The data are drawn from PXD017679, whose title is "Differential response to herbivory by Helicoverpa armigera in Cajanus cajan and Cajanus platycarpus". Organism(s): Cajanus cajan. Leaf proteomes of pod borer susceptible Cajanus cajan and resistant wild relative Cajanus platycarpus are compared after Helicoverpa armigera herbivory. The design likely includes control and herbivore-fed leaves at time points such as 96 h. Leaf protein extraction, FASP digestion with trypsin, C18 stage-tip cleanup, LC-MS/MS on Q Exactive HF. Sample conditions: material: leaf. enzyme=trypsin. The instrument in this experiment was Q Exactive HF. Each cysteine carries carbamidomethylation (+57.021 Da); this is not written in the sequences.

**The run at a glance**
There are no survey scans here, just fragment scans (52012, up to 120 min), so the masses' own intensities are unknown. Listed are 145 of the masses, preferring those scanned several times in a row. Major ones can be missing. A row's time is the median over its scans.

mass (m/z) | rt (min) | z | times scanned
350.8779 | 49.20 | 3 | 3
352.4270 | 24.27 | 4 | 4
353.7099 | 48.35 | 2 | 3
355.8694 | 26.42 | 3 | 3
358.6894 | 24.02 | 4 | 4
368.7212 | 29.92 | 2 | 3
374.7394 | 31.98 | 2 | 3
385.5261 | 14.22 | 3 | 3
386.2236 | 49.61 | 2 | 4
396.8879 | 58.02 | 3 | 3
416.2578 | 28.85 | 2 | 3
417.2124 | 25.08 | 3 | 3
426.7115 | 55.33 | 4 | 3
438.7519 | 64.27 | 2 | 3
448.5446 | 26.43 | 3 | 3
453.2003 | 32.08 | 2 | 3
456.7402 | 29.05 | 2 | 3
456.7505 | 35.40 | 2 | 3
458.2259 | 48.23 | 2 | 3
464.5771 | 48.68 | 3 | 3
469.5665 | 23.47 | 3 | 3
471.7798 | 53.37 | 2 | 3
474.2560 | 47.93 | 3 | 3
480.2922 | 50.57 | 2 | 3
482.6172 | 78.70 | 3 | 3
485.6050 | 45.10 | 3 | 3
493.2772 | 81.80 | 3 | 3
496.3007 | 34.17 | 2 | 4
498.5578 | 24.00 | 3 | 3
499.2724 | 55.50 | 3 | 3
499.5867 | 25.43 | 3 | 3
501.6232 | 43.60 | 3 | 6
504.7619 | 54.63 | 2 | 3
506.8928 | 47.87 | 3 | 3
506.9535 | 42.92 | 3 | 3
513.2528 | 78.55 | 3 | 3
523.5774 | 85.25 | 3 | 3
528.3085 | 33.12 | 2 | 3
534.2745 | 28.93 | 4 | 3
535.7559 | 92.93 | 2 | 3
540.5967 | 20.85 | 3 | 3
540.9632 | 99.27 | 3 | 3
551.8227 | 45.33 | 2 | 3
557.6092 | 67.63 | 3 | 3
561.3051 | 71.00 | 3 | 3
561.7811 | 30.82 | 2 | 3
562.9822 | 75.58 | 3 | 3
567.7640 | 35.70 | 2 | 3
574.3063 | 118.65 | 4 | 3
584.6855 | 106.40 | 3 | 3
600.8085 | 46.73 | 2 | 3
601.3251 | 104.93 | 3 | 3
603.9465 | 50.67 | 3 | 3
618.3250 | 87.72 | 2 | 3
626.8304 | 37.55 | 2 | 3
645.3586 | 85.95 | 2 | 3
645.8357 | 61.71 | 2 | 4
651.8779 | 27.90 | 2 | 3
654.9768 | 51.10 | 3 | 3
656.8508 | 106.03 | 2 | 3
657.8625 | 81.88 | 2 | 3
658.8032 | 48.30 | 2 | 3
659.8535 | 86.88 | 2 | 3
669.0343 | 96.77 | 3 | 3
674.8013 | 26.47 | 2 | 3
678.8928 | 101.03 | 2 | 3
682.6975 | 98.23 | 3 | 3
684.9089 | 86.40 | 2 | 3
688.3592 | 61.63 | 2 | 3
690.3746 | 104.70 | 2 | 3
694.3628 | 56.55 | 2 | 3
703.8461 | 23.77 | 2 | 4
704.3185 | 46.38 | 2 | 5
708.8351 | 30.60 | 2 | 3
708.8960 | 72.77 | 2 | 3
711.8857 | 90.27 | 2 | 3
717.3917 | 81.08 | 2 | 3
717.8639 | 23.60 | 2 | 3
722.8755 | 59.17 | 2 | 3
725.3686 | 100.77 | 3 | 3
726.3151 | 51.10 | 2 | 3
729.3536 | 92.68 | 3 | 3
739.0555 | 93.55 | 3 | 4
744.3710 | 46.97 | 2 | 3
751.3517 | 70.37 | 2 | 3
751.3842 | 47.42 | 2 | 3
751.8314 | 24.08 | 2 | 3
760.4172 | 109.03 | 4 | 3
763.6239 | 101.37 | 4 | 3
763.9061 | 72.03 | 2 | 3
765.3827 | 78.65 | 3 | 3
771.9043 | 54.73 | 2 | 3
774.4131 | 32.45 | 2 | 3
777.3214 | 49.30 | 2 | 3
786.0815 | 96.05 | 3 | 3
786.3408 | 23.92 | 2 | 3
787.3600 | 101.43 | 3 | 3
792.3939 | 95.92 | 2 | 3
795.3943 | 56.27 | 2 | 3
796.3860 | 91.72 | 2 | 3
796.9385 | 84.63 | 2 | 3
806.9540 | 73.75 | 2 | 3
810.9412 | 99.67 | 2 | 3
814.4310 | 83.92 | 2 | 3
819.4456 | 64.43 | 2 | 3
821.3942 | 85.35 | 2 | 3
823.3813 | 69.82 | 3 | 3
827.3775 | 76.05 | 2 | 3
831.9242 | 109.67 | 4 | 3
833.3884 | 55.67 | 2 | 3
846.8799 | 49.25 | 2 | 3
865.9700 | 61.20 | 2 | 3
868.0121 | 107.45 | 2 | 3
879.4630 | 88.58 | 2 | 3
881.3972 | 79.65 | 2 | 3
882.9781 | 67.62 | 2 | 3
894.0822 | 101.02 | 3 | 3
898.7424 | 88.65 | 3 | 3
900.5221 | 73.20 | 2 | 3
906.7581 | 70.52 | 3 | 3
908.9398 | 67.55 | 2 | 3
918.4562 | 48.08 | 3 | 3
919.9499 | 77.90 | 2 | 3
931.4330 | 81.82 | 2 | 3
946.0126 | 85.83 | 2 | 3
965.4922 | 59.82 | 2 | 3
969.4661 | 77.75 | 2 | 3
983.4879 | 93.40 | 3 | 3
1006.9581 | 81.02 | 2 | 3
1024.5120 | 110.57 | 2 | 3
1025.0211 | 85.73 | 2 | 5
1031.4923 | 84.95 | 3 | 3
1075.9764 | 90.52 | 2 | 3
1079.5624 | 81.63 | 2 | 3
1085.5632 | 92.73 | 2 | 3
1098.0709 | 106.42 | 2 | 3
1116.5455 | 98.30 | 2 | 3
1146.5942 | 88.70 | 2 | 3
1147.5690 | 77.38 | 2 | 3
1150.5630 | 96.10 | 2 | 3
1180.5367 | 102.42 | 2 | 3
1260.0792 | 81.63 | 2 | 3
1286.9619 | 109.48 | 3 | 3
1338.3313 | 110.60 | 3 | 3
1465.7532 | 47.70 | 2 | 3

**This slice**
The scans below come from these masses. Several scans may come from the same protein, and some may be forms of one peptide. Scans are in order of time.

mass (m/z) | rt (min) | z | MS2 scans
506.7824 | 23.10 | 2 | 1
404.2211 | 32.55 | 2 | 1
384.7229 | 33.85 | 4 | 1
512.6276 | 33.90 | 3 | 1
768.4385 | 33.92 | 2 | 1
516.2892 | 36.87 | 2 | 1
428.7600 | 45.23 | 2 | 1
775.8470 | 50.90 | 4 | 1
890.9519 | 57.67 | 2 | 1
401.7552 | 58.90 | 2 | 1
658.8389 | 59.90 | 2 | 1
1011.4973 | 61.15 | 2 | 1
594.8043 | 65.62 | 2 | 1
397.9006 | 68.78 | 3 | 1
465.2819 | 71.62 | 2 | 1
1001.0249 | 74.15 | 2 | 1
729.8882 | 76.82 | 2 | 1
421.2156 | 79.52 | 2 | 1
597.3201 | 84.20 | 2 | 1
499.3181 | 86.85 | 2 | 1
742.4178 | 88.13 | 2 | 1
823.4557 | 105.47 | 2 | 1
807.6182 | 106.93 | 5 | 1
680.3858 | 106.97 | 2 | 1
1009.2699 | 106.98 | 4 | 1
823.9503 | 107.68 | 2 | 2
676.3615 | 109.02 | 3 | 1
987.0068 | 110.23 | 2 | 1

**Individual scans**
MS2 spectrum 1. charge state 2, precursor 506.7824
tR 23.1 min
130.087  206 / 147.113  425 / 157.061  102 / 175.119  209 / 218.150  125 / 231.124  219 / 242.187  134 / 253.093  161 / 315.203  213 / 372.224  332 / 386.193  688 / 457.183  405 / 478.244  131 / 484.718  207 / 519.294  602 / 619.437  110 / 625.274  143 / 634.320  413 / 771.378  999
Top hit: LKHDFGPAK (99%)
Fragment ions: y7 = 771.378; y7(2+) = 386.193; y5 = 519.294; y1 = 147.113; y6 = 634.320; int. HDFG = 457.183; y4 = 372.224; y3 = 315.203; y1-17 = 130.087; int. HD = 253.093; b2 = 242.187; y2 = 218.150

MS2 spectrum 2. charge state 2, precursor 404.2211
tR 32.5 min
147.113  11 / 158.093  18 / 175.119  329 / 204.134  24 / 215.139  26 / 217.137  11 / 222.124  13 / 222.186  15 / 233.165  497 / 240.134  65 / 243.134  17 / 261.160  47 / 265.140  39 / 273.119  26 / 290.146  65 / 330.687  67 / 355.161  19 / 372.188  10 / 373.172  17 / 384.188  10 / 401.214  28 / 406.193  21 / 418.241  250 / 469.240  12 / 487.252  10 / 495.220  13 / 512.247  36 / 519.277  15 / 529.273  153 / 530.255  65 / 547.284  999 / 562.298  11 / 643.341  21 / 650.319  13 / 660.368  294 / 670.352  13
Top hit: FLQNASK (60%)
Fragment ions: y5 = 547.284; a2 = 233.165; y6 = 660.368; y5-18 = 529.273; y6(2+) = 330.687; y5-17 = 530.255; b2 = 261.160; y5-18(2+) = 265.140; y4-18 = 401.214; int. NAS = 273.119; y6-17 = 643.341; y1 = 147.113; b3-17 = 372.188

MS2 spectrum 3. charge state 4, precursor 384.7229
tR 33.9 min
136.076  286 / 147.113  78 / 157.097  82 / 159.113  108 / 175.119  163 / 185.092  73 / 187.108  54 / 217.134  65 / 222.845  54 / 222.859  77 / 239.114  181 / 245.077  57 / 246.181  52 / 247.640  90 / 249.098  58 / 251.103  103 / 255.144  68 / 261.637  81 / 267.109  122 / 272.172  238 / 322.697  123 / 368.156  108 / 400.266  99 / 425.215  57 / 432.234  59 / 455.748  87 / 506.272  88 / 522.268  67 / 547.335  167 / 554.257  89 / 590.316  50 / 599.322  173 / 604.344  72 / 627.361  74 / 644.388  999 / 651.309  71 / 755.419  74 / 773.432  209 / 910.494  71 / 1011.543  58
Top hit: IKPSVTHEPFKPR (99%)
Fragment ions: y5 = 644.388; y2 = 272.172; y6 = 773.432; int. TH = 239.114; y10(2+) = 599.322; y4 = 547.335; y1 = 175.119; y5(2+) = 322.697; int. HE = 267.109; int. THE = 368.156; int. SV-28 = 159.113; y3 = 400.266; y8(2+) = 506.272; y7(2+) = 455.748; int. PS-28 = 157.097; y6-18 = 755.419; y5-17 = 627.361; int. PS = 185.092; int. PSVTHE = 651.309; y7 = 910.494; y2-17 = 255.144; int. PSVTH = 522.268; y11(3+) = 432.234; y8 = 1011.543; int. HE-18 = 249.098; int. SVTH = 425.215; int. SV = 187.108; y10-18(2+) = 590.316

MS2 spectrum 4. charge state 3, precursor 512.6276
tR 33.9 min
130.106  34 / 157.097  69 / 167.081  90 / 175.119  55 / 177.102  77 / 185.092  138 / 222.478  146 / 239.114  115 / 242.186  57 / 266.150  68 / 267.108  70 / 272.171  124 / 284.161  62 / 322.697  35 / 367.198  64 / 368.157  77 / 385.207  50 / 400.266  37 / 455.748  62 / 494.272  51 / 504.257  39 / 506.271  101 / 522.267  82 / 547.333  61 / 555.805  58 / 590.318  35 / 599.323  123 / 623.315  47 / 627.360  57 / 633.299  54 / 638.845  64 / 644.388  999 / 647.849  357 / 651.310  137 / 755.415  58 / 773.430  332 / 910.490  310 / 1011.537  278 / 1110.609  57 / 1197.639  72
Same neutral mass as scan 3, at another charge and at about the same time. Shared peaks include scan 3's y5, y5(2+), y6, y7, y7(2+), y8, y8(2+) and y10(2+).
Top hit: IKPSVTHEPFKPR (99%)
Fragment ions: y5 = 644.388; y11(2+) = 647.849; y6 = 773.430; y7 = 910.490; y8 = 1011.537; int. PS = 185.092; int. PSVTHE = 651.310; y2 = 272.171; y10(2+) = 599.323; int. TH = 239.114; y8(2+) = 506.271; int. PS-18 = 167.081; int. PSVTH = 522.267; int. THE = 368.157; y10 = 1197.639; int. HE = 267.108; int. PS-28 = 157.097; int. PSV-18 = 266.150; y11-18(2+) = 638.845; y7(2+) = 455.748; int. PSV = 284.161; y4 = 547.333; y9(2+) = 555.805; y6-18 = 755.415; b2 = 242.186; y9 = 1110.609; y5-17 = 627.360; y1 = 175.119; int. PSVT = 385.207; y3 = 400.266; y10-18(2+) = 590.318; y5(2+) = 322.697

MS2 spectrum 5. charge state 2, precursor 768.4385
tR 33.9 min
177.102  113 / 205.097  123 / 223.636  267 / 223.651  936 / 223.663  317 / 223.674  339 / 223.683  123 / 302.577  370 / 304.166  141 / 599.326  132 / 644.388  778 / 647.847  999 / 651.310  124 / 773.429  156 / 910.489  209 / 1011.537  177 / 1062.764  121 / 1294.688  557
The same neutral mass as scan 3, at another charge and at about the same time. Recurring here: that scan's y5, y6, y7, y8 and y10(2+).
Top hit: IKPSVTHEPFKPR (99%)
Fragment ions: y11(2+) = 647.847; y5 = 644.388; y11 = 1294.688; y7 = 910.489; y8 = 1011.537; y6 = 773.429; y10(2+) = 599.326; int. PSVTHE = 651.310

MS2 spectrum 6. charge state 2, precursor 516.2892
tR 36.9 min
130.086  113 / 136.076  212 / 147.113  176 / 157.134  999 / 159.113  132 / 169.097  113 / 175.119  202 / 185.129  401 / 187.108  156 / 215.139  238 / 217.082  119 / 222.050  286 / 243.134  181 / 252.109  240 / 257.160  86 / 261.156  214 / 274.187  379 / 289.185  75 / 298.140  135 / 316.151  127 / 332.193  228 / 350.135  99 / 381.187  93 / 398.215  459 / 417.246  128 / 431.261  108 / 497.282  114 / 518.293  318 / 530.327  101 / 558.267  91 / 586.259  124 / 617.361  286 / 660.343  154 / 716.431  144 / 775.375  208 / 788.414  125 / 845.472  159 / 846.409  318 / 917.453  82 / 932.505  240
Top hit: VSEVVSVGQK (99%)
Fragment ions: y5 = 518.293; y6 = 617.361; y9 = 932.505; y3 = 332.193; y1 = 147.113; y8 = 845.472; b2 = 187.108; y7 = 716.431; b3-18 = 298.140; a2 = 159.113; b3 = 316.151; y1-17 = 130.086; b2-18 = 169.097; y4 = 431.261; y2-18 = 257.160
Further peaks fit a co-eluting peptide: ALADYVHNK [z=2] - b2 = 185.129; y2 = 261.156; y3 = 398.215; y4 = 497.282; y5 = 660.343; y6 = 775.375; y7 = 846.409

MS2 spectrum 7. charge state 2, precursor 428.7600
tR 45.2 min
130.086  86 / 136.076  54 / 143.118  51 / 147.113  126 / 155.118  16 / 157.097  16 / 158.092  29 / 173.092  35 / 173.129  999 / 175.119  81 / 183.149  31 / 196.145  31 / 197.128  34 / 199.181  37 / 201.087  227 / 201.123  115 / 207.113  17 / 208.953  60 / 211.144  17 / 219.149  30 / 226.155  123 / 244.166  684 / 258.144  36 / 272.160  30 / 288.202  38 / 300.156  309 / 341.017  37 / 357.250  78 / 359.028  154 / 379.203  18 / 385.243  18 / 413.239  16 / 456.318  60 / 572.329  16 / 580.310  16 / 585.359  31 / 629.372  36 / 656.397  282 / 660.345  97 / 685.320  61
Top hit: TVAEVLPK (99%)
Fragment ions: a2 = 173.129; y2 = 244.166; int. VAE = 300.156; y6 = 656.397; int. AE = 201.087; y1 = 147.113; y2-18 = 226.155; b2 = 201.123; y1-17 = 130.086; y3 = 357.250; y4 = 456.318; int. AE-28 = 173.092; int. LP-28 = 183.149; y5 = 585.359; b3 = 272.160; int. LP = 211.144; int. AEVL = 413.239

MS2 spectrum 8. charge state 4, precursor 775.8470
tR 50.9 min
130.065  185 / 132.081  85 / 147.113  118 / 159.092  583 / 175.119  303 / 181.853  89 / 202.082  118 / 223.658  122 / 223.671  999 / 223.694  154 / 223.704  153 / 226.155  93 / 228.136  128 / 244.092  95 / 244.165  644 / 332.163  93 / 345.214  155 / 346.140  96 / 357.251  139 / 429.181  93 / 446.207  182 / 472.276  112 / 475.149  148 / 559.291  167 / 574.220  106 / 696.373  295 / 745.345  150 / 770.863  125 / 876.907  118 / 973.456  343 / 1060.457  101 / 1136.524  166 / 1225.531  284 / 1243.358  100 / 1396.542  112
Top hit: WTGENTDKQSAEPDTTLDNEEHEDLPK with an M+1 precursor (90%)
Fragment ions: y2 = 244.165; imm(W) = 159.092; y10 = 1225.531; y3 = 357.251; y13(2+) = 770.863; y1 = 147.113; y15(2+) = 876.907; y4 = 472.276; b9 = 1060.457; y2-18 = 226.155

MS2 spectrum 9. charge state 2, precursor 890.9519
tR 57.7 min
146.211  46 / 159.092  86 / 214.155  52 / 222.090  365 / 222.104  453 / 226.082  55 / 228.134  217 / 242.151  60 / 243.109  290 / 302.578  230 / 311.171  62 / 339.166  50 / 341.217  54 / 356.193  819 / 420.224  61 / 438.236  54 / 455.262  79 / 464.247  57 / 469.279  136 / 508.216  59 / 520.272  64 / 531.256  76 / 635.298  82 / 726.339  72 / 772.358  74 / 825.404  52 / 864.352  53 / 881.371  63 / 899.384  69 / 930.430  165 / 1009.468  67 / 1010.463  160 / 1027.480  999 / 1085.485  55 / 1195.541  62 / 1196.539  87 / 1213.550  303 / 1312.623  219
Top hit: INQIVWPGTHDSATNK (99%)
Fragment ions: y10 = 1027.480; b3 = 356.193; y11 = 1213.550; int. NQ = 243.109; y12 = 1312.623; b2 = 228.134; y9 = 930.430; b4 = 469.279; y11-17 = 1196.539; imm(W) = 159.092; y6 = 635.298; int. NQIV = 455.262; y7 = 772.358; y10-18 = 1009.468; y5 = 520.272; y11-18 = 1195.541; int. QI = 242.151; int. PGTHD = 508.216; int. QIV = 341.217; int. QI-28 = 214.155; y15-18(2+) = 825.404; b3-17 = 339.166

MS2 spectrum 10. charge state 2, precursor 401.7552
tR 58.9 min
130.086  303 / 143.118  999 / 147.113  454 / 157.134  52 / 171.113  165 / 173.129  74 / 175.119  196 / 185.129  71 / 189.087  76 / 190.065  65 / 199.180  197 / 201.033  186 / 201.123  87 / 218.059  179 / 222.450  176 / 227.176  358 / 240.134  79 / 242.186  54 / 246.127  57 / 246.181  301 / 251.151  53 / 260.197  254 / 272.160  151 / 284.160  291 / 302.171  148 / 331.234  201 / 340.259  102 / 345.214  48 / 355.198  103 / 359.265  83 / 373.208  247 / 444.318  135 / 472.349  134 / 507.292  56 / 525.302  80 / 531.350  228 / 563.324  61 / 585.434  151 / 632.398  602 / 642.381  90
Top hit: GLTSLALK (95%)
Fragment ions: a2 = 143.118; y6 = 632.398; y1 = 147.113; y1-17 = 130.086; int. LTS-18 = 284.160; y2 = 260.197; int. TSLA = 373.208; y5 = 531.350; y3 = 331.234; b2 = 171.113; b3 = 272.160; int. LTS = 302.171; y4 = 444.318; int. SL = 201.123; b6-18 = 525.302; int. TS = 189.087; int. SL-28 = 173.129; int. LA = 185.129; y2-18 = 242.186; int. LA-28 = 157.134

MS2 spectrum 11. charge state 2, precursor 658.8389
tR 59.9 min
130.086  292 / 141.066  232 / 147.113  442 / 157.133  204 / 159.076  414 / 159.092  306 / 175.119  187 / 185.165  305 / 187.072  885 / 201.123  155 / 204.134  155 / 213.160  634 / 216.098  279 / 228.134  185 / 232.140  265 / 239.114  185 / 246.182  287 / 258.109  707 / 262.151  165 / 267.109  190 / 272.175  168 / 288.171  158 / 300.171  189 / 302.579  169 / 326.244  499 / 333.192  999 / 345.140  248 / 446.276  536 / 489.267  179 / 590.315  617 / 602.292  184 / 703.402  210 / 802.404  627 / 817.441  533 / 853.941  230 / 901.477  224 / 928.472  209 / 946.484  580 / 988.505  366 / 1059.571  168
Top hit: GEALENITQDVK (99%)
Fragment ions: b2 = 187.072; b3 = 258.109; y5 = 590.315; y8 = 946.484; y7 = 817.441; y1 = 147.113; a2 = 159.076; y1-17 = 130.086; y2 = 246.182; int. TQD = 345.140; y6 = 703.402; y8-18 = 928.472; int. NI = 228.134; y4 = 489.267; y9 = 1059.571

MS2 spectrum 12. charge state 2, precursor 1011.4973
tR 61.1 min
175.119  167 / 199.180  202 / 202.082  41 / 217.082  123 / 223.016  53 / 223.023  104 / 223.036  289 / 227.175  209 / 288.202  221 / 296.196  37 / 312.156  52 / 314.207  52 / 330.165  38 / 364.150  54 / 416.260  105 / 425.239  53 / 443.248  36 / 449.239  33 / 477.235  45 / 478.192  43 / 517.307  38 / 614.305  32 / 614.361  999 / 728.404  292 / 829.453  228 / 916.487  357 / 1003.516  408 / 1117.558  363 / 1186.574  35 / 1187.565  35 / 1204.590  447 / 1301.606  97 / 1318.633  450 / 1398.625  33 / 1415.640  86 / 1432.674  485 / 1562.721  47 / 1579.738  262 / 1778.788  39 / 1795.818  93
Top hit: ILSEFNNSNSSTNPTQLR (99%)
Fragment ions: y5 = 614.361; y13 = 1432.674; y12 = 1318.633; y11 = 1204.590; y9 = 1003.516; y10 = 1117.558; y8 = 916.487; y6 = 728.404; y14 = 1579.738; y7 = 829.453; y2 = 288.202; b2 = 227.175; a2 = 199.180; y1 = 175.119; int. SE = 217.082; y3 = 416.260; y12-17 = 1301.606; y16 = 1795.818; y13-17 = 1415.640; int. SEF = 364.150; b4-18 = 425.239; int. LSE-18 = 312.156; b3 = 314.207; y14-17 = 1562.721; int. LSEF = 477.235; int. SEFN = 478.192; int. NS = 202.082; y16-17 = 1778.788; y4 = 517.307; int. LSE = 330.165; b3-18 = 296.196; b4 = 443.248; y11-17 = 1187.565; y11-18 = 1186.574

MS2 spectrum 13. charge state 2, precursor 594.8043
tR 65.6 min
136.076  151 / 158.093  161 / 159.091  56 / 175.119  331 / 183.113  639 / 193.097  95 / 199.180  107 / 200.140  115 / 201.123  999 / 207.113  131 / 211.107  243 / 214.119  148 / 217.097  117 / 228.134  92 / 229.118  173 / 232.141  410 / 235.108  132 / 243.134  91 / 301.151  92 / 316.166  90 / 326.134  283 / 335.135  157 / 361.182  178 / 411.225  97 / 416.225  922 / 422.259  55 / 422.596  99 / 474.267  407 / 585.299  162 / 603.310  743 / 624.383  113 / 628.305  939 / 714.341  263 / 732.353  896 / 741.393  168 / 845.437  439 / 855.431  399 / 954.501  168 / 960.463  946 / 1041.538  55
Top hit: FSVNLPDGPSR (99%)
Fragment ions: y6 = 628.305; y4 = 416.225; y8 = 855.431; y1 = 175.119; y7 = 741.393; y9 = 954.501; y1-17 = 158.093; b2 = 235.108; a2 = 207.113; b2-18 = 217.097; int. SVN = 301.151; b3-18 = 316.166; y10 = 1041.538
Further peaks fit a co-eluting peptide: EVDLEELEGR [z=2] - b2 = 229.118; y2 = 232.141; y3 = 361.182; y4 = 474.267; y5 = 603.310; y6 = 732.353; y7 = 845.437; y8 = 960.463

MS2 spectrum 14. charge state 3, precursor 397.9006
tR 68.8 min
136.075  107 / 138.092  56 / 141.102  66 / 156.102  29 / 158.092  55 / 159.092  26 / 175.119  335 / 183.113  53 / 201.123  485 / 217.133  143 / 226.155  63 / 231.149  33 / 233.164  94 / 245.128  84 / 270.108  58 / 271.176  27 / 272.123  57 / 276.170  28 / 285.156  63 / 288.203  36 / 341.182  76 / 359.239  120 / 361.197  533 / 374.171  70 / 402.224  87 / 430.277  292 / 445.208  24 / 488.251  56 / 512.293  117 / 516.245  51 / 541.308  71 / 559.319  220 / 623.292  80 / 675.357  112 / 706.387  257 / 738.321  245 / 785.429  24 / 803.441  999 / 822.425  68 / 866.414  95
Top hit: LFKPFEAAIR (99%)
Fragment ions: y7 = 803.441; y1 = 175.119; y4 = 430.277; y6 = 706.387; y5 = 559.319; int. PF-28 = 217.133; y3 = 359.239; a2 = 233.164; y7(2+) = 402.224; int. PF = 245.128; y5-18 = 541.308; int. PFE = 374.171; int. KP = 226.155; int. EAA = 272.123; y1-17 = 158.092; int. PFEAA = 516.245; y2 = 288.203; int. FK = 276.170; y2-17 = 271.176; int. PFEA = 445.208; y7-18 = 785.429

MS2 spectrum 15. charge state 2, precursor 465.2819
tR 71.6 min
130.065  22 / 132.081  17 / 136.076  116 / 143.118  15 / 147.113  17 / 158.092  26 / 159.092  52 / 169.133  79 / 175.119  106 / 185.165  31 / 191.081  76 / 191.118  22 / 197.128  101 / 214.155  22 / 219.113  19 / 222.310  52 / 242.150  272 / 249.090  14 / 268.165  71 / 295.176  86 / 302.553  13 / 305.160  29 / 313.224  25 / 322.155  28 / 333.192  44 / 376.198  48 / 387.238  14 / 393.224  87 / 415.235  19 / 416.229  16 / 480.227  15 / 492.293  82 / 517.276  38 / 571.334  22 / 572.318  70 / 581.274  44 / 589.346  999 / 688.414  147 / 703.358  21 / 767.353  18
Top hit: AGIVPVAFR (99%)
Fragment ions: y5 = 589.346; b3 = 242.150; y6 = 688.414; y1 = 175.119; int. VP = 197.128; y3 = 393.224; y5(2+) = 295.176; y4 = 492.293; int. VP-28 = 169.133; int. PVA = 268.165; y5-17 = 572.318; y3-17 = 376.198; y2-17 = 305.160; y1-17 = 158.092; int. AF-28 = 191.118; a3 = 214.155; int. PVAF = 415.235; int. AF = 219.113

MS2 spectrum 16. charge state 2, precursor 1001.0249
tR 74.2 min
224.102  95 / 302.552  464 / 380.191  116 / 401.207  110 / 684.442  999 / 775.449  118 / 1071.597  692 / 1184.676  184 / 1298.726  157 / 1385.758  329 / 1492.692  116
Top hit: LSSEAQSNLGCAVPVVITR (90%)
Fragment ions: y6 = 684.442; y10 = 1071.597; y13 = 1385.758; y11 = 1184.676; y12 = 1298.726

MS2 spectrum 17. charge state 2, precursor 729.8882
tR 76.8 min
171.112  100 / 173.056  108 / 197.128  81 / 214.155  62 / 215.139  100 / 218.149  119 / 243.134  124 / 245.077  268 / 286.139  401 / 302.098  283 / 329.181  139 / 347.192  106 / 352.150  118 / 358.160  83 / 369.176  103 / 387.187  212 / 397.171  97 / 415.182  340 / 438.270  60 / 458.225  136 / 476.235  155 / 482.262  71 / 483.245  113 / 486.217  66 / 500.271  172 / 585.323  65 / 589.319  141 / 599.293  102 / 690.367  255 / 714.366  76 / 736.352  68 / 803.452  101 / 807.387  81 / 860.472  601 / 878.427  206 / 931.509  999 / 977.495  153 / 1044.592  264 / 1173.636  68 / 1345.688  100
Top hit: LGDEIAGLTLEEAK (99%)
Fragment ions: y9 = 931.509; y8 = 860.472; b3 = 286.139; b4 = 415.182; int. GDE = 302.098; int. DE = 245.077; y10 = 1044.592; y6 = 690.367; a4 = 387.187; y4 = 476.235; y5 = 589.319; y3-18 = 329.181; y4-18 = 458.225; int. EI = 243.134; y2 = 218.149; int. GD = 173.056; y3 = 347.192; y7 = 803.452; b2 = 171.112; int. LT = 215.139; y13 = 1345.688; b4-18 = 397.171; int. DEI = 358.160; int. LT-18 = 197.128; y11 = 1173.636
Further peaks fit a co-eluting peptide: FGQEEETYNIVAAHGYFGR [z=3] - y5 = 599.293; y6 = 736.352; y7 = 807.387; y8 = 878.427; y9 = 977.495

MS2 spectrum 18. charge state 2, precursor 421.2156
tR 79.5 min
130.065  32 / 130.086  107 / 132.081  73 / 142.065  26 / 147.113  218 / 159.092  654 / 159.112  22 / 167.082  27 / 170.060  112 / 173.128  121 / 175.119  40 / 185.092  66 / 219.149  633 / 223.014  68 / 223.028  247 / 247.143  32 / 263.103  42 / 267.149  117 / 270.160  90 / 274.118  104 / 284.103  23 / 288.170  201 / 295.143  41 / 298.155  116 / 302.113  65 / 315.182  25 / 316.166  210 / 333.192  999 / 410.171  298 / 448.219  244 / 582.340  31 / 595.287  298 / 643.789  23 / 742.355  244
Top hit: VFFDASR (98%)
Fragment ions: y3 = 333.192; a2 = 219.149; int. FFD = 410.171; y5 = 595.287; y4 = 448.219; y6 = 742.355; y3-17 = 316.166; int. FF-28 = 267.149; int. FD = 263.103; int. FF = 295.143; y1 = 175.119; b2 = 247.143; y3-18 = 315.182

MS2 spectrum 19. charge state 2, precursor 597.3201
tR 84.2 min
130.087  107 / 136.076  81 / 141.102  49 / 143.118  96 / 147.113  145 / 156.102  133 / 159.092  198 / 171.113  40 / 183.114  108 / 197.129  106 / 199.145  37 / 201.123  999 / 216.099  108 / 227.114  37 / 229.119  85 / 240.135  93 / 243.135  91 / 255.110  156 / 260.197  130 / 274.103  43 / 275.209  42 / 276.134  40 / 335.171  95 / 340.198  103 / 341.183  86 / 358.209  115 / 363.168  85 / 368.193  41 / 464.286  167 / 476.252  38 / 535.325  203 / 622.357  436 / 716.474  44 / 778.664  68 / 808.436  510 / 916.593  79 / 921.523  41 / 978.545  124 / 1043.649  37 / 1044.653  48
Top hit: AGSGLWSAGFLK (99%)
Fragment ions: y7 = 808.436; y6 = 622.357; y5 = 535.325; imm(W) = 159.092; y4 = 464.286; b4-18 = 255.110; y1 = 147.113; y2 = 260.197; y9 = 978.545; b3 = 216.099; y1-17 = 130.087; int. GL-28 = 143.118; int. SAGF = 363.168; y8 = 921.523; b5-18 = 368.193; int. GL = 171.113; int. AGF = 276.134

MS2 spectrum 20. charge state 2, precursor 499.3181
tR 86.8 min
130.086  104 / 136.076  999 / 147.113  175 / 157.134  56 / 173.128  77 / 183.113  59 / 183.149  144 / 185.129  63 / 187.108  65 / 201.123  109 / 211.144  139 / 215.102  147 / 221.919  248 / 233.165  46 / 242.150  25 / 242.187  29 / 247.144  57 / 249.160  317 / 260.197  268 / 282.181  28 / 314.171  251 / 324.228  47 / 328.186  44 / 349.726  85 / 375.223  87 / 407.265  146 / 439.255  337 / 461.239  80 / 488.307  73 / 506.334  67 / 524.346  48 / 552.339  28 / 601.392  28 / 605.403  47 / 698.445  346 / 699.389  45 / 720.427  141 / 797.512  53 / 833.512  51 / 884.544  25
Top hit: LSVPIIDLK (99%)
Fragment ions: y6 = 698.445; int. PIID = 439.255; y2 = 260.197; y1 = 147.113; b7-18 = 720.427; b2 = 201.123; y1-17 = 130.086; y3 = 375.223; y6(2+) = 349.726; a2 = 173.128; y4 = 488.307; b2-18 = 183.113; y7 = 797.512; b8-18 = 833.512; int. PII = 324.228; b6-18 = 605.403; y2-18 = 242.187; int. PIIDL = 552.339; y5 = 601.392; b3-18 = 282.181; y8 = 884.544

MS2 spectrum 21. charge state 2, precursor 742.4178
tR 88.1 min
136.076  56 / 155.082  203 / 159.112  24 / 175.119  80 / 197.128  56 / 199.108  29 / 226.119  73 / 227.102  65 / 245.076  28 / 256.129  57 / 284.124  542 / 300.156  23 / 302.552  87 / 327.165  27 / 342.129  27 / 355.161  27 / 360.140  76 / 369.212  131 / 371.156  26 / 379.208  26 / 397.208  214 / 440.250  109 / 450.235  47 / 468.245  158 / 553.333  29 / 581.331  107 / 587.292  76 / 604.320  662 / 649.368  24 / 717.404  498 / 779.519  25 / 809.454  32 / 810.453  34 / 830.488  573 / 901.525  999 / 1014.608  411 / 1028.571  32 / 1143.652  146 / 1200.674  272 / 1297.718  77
Top hit: VSPGEIAILPQGFR (99%)
Fragment ions: y8 = 901.525; y5 = 604.320; y7 = 830.488; int. PGE = 284.124; y6 = 717.404; y9 = 1014.608; y11 = 1200.674; int. PGEI = 397.208; int. PG = 155.082; int. PGEIA = 468.245; y10 = 1143.652; int. PGEIAI = 581.331; y1 = 175.119; y12 = 1297.718; y5-17 = 587.292; int. PQ = 226.119; int. SPGE = 371.156; y3 = 379.208; y12(2+) = 649.368; a2 = 159.112; int. GEI = 300.156

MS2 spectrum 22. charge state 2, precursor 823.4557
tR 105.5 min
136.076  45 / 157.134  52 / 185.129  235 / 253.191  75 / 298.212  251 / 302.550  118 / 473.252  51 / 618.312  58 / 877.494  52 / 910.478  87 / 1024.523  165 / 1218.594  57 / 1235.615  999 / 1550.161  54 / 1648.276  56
Top hit: LALLPNGGPSGLFFSR (90%)
Fragment ions: y12 = 1235.615; b3 = 298.212; b2 = 185.129; y10 = 1024.523; y8 = 910.478; y12(2+) = 618.312; y12-17 = 1218.594; a2 = 157.134

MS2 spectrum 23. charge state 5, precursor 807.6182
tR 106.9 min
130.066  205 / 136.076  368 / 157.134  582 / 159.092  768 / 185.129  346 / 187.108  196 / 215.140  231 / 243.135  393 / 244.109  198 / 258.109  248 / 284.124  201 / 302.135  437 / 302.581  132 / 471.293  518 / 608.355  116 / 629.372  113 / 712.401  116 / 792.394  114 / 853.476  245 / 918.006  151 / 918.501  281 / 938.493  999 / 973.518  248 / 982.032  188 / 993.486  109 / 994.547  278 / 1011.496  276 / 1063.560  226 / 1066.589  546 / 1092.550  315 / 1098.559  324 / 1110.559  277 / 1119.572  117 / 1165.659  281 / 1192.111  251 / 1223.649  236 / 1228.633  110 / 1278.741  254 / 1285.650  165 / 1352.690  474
Top hit: AIVVGDHTMSVLEIWGAEYQEQDAILVKPESHDILK (90%)
Fragment ions: y8 = 938.493; imm(W) = 159.092; a2 = 157.134; y9 = 1066.589; b13 = 1352.690; int. LE = 243.135; imm(Y) = 136.076; b2 = 185.129; b11-18 = 1092.550; y16(2+) isotope = 918.501; y10 = 1165.659; b11 = 1110.559; b10 = 1011.496; y11 = 1278.741; y21(2+) = 1192.111; int. QE = 258.109; y17-17(2+) = 973.518; y15(2+) = 853.476; b12 = 1223.649; int. LE-28 = 215.140; y18(2+) = 1063.560; int. WG = 244.109; int. SV = 187.108; y17(2+) = 982.032; y16(2+) = 918.006; y19-17(2+) = 1119.572; y6 = 712.401; b10-18 = 993.486

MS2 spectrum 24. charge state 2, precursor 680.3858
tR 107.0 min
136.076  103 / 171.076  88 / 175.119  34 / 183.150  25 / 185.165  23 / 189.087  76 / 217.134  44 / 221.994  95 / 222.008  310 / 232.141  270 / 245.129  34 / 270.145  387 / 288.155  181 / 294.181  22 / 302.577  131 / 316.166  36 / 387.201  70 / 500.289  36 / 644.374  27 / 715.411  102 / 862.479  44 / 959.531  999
Top hit: TSVIPFAAILDGR (99%)
Fragment ions: y9 = 959.531; b3-18 = 270.145; y2 = 232.141; b3 = 288.155; y7 = 715.411; b2-18 = 171.076; b2 = 189.087; int. PFAA = 387.201; y8 = 862.479; int. PF-28 = 217.134; int. PFA = 316.166; int. PFAAI = 500.289; y1 = 175.119; int. PF = 245.129; y6 = 644.374

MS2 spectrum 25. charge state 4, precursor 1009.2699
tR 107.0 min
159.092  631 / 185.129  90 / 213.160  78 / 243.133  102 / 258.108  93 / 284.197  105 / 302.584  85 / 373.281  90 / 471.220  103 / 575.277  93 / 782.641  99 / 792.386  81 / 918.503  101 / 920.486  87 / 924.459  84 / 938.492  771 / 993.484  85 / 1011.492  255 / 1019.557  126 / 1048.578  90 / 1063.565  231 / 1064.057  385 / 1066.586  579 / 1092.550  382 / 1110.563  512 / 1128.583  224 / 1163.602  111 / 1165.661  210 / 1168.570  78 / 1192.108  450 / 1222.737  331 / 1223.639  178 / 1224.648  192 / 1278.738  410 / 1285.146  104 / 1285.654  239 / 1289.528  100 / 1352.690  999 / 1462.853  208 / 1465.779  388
Same neutral mass as scan 23, at another charge and at about the same time. Shared peaks include scan 23's b12, b13, y8, y9, y10, y11, y18(2+) and y21(2+).
Top hit: AIVVGDHTMSVLEIWGAEYQEQDAILVKPESHDILK (90%)
Fragment ions: b13 = 1352.690; y8 = 938.492; imm(W) = 159.092; y9 = 1066.586; b11 = 1110.563; y21(2+) = 1192.108; y11 = 1278.738; b14 = 1465.779; b11-18 = 1092.550; b10 = 1011.492; y22(2+) isotope = 1285.654; y18(2+) = 1063.565; y10 = 1165.661; y13 = 1462.853; b12 isotope = 1224.648; b12 = 1223.639; y20(2+) = 1163.602; b3 = 284.197; y22(2+) = 1285.146; int. LE = 243.133; int. QE = 258.108; b2 = 185.129; y9-18 = 1048.578; y3 = 373.281; y8-18 = 920.486; b10-18 = 993.484; b9 = 924.459; int. IV = 213.160

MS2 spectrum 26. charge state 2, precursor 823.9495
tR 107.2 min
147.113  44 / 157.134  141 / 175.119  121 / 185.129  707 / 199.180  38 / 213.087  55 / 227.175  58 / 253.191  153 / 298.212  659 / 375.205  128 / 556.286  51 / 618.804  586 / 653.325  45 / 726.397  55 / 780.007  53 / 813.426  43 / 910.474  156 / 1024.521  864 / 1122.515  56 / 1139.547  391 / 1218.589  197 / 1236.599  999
Relative to scan 22, the neutral mass is about 0.99 Da heavier. Shared peaks include that scan's b2, b3, y8 and y10. Shifted by that mass, divided by the ion's charge: that scan's y12 to 1236.599, y12(2+) to 618.804.
Top hit: LALLPN[Deamidated]GGPSGLFFSR (90%)
Fragment ions: y12 = 1236.599; y10 = 1024.521; b2 = 185.129; b3 = 298.212; y12(2+) = 618.804; y11 = 1139.547; y12-18 = 1218.589; y8 = 910.474; a2 = 157.134; y1 = 175.119; int. LL = 227.175; y11-17 = 1122.515; y6 = 726.397; int. PN[Deamidated] = 213.087; y4 = 556.286; y7 = 813.426; int. LL-28 = 199.180

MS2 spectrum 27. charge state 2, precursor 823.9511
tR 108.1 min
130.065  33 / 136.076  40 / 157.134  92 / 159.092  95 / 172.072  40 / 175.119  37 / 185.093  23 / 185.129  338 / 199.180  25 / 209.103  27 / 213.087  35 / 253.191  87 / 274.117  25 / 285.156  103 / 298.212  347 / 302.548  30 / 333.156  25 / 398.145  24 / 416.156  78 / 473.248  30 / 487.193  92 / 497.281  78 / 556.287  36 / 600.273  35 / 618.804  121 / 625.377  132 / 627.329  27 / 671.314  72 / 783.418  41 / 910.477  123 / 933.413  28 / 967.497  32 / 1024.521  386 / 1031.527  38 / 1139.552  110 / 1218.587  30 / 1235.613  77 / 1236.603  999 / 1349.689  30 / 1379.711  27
Same precursor as scan 26. Recurring here: scan 26's b3, y1, y4, y8, y10, y11, y12 and y12(2+).
Top hit: LALLPN[Deamidated]GGPSGLFFSR (99%)
Fragment ions: y12 = 1236.603; y10 = 1024.521; b3 = 298.212; b2 = 185.129; y8 = 910.477; y12(2+) = 618.804; y11 = 1139.552; a2 = 157.134; y1 = 175.119; y4 = 556.287; int. PN[Deamidated] = 213.087; y9 = 967.497; y13 = 1349.689; y12-18 = 1218.587; int. PS = 185.093

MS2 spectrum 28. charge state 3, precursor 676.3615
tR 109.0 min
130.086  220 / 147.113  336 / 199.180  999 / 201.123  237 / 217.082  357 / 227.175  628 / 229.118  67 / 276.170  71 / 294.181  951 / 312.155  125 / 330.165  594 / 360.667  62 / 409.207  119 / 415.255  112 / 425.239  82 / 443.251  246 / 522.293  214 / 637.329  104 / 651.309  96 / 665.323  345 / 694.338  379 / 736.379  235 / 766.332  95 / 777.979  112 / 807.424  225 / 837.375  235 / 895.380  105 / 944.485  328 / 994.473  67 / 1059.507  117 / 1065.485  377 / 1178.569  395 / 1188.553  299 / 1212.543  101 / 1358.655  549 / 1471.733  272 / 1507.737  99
Top hit: ILTDILGLEDHLGDIDFK (99%)
Fragment ions: a2 = 199.180; y2 = 294.181; b2 = 227.175; int. LTD = 330.165; y12 = 1358.655; y6 = 694.338; int. TD = 217.082; y1 = 147.113; y8 = 944.485; y10 = 1188.553; y13 = 1471.733; b4 = 443.251; int. DI-28 = 201.123; y13(2+) = 736.379; y7 = 807.424; y1-17 = 130.086; y4 = 522.293; int. LTD-18 = 312.155; y3 = 409.207; y9 = 1059.507; a4 = 415.255; y5 = 637.329; b4-18 = 425.239; y2-18 = 276.170; int. DI = 229.118

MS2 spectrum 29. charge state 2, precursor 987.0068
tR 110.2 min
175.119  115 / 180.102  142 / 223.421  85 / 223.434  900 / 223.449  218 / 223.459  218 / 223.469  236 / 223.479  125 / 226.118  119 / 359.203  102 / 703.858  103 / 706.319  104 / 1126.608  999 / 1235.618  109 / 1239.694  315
Top hit: LM[Oxidation]CEALIPLLELSDSPR (90%)
Fragment ions: y10 = 1126.608; y11 = 1239.694; y1 = 175.119; y3 = 359.203

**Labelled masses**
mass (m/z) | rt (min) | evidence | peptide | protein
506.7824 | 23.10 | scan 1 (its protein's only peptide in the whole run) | LKHDFGPAK | Glucosidase 2 subunit beta (A0A151RM55) (rests on one peptide)
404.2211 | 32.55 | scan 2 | FLQNASK (uncertain) | -
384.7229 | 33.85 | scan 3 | IKPSVTHEPFKPR | Homogentisate 1,2-dioxygenase (A0A151SXY1)
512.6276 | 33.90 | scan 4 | IKPSVTHEPFKPR | Homogentisate 1,2-dioxygenase (A0A151SXY1)
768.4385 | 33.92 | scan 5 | IKPSVTHEPFKPR | Homogentisate 1,2-dioxygenase (A0A151SXY1)
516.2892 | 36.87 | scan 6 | VSEVVSVGQK | Polyribonucleotide nucleotidyltransferase 2, mitochondrial (A0A151SJ42)
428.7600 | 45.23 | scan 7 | TVAEVLPK | 1-phosphatidylinositol phosphodiesterase (A0A151RNL8)
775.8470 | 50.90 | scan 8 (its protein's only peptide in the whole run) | WTGENTDKQSAEPDTTLDNEEHEDLPK with an M+1 precursor | Glucosidase 2 subunit beta (A0A151RM55) (rests on one peptide)
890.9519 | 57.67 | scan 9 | INQIVWPGTHDSATNK | 1-phosphatidylinositol phosphodiesterase (A0A151RNL8)
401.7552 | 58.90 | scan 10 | GLTSLALK | Large ribosomal subunit protein bL12 C-terminal domain-containing protein (A0A151RAI7)
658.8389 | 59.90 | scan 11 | GEALENITQDVK | Polyribonucleotide nucleotidyltransferase 2, mitochondrial (A0A151SJ42)
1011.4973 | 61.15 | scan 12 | ILSEFNNSNSSTNPTQLR | Homogentisate 1,2-dioxygenase (A0A151SXY1)
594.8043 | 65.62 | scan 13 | FSVNLPDGPSR | Homogentisate 1,2-dioxygenase (A0A151SXY1)
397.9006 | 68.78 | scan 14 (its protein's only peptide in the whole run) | LFKPFEAAIR | Oxidoreductase C23D3.11 (A0A151U919) (rests on one peptide)
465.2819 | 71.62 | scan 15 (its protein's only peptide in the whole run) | AGIVPVAFR | Expansin (A0A151U166) (rests on one peptide)
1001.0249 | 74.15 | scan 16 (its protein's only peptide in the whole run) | LSSEAQSNLGCAVPVVITR | 26S proteasome non-ATPase regulatory subunit 9 (A0A151RXM2) (rests on one peptide)
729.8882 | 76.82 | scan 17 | LGDEIAGLTLEEAK | Large ribosomal subunit protein bL12 C-terminal domain-containing protein (A0A151RAI7)
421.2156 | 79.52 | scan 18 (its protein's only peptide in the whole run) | VFFDASR | ELMO domain-containing protein A (A0A151U8N5) (rests on one peptide)
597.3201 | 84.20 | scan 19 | AGSGLWSAGFLK | 1-phosphatidylinositol phosphodiesterase (A0A151RNL8)
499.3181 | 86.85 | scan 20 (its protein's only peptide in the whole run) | LSVPIIDLK | 1-aminocyclopropane-1-carboxylate oxidase isogeny 1 (A0A151SWW9) (rests on one peptide)
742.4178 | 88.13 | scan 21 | VSPGEIAILPQGFR | Homogentisate 1,2-dioxygenase (A0A151SXY1)
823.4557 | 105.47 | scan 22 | LALLPNGGPSGLFFSR | Short-chain dehydrogenase/reductase (A0A151TBH9)
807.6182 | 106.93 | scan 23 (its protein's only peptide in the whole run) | AIVVGDHTMSVLEIWGAEYQEQDAILVKPESHDILK | Phosphoribosylformylglycinamidine synthase (A0A151SES2) (rests on one peptide)
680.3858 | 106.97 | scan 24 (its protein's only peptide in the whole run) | TSVIPFAAILDGR | NnrU domain-containing protein (A0A151U8Y4) (rests on one peptide)
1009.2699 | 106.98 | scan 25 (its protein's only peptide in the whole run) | AIVVGDHTMSVLEIWGAEYQEQDAILVKPESHDILK | Phosphoribosylformylglycinamidine synthase (A0A151SES2) (rests on one peptide)
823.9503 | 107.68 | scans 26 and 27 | LALLPN[Deamidated]GGPSGLFFSR | Short-chain dehydrogenase/reductase (A0A151TBH9)
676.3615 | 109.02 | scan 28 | ILTDILGLEDHLGDIDFK | Polyribonucleotide nucleotidyltransferase 2, mitochondrial (A0A151SJ42)
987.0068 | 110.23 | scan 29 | LM[Oxidation]CEALIPLLELSDSPR | Short-chain dehydrogenase/reductase (A0A151TBH9)

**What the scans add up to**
- Scans 1 and 8: 2 peptides of Glucosidase 2 subunit beta (KK1_034892, A0A151RM55). These scans cover residues 351-377 and 497-505 of its 631 residues.
- Scans 3, 4, 5, 12, 13 and 21: 4 peptides of Homogentisate 1,2-dioxygenase (KK1_015091, A0A151SXY1). These scans cover residues 70-82, 89-106 and 181-205 of its 456 residues.
- Scans 6, 11 and 28: 3 peptides of Polyribonucleotide nucleotidyltransferase 2, mitochondrial (KK1_001020, A0A151SJ42). These scans cover residues 306-317, 520-537 and 705-714 of its 827 residues.
- Scans 7, 9 and 19: 3 peptides of 1-phosphatidylinositol phosphodiesterase (KK1_034455, A0A151RNL8). These scans cover residues 56-71, 178-185 and 201-212 of its 317 residues.
- Scans 10 and 17: 2 peptides of Large ribosomal subunit protein bL12 C-terminal domain-containing protein (KK1_039013, A0A151RAI7). These scans cover residues 56-69 and 96-103 of its 142 residues.
- Scans 22, 26, 27 and 29: 2 peptides of Short-chain dehydrogenase/reductase (KK1_019006, A0A151TBH9). These scans cover residues 145-161 and 277-292 of its 298 residues.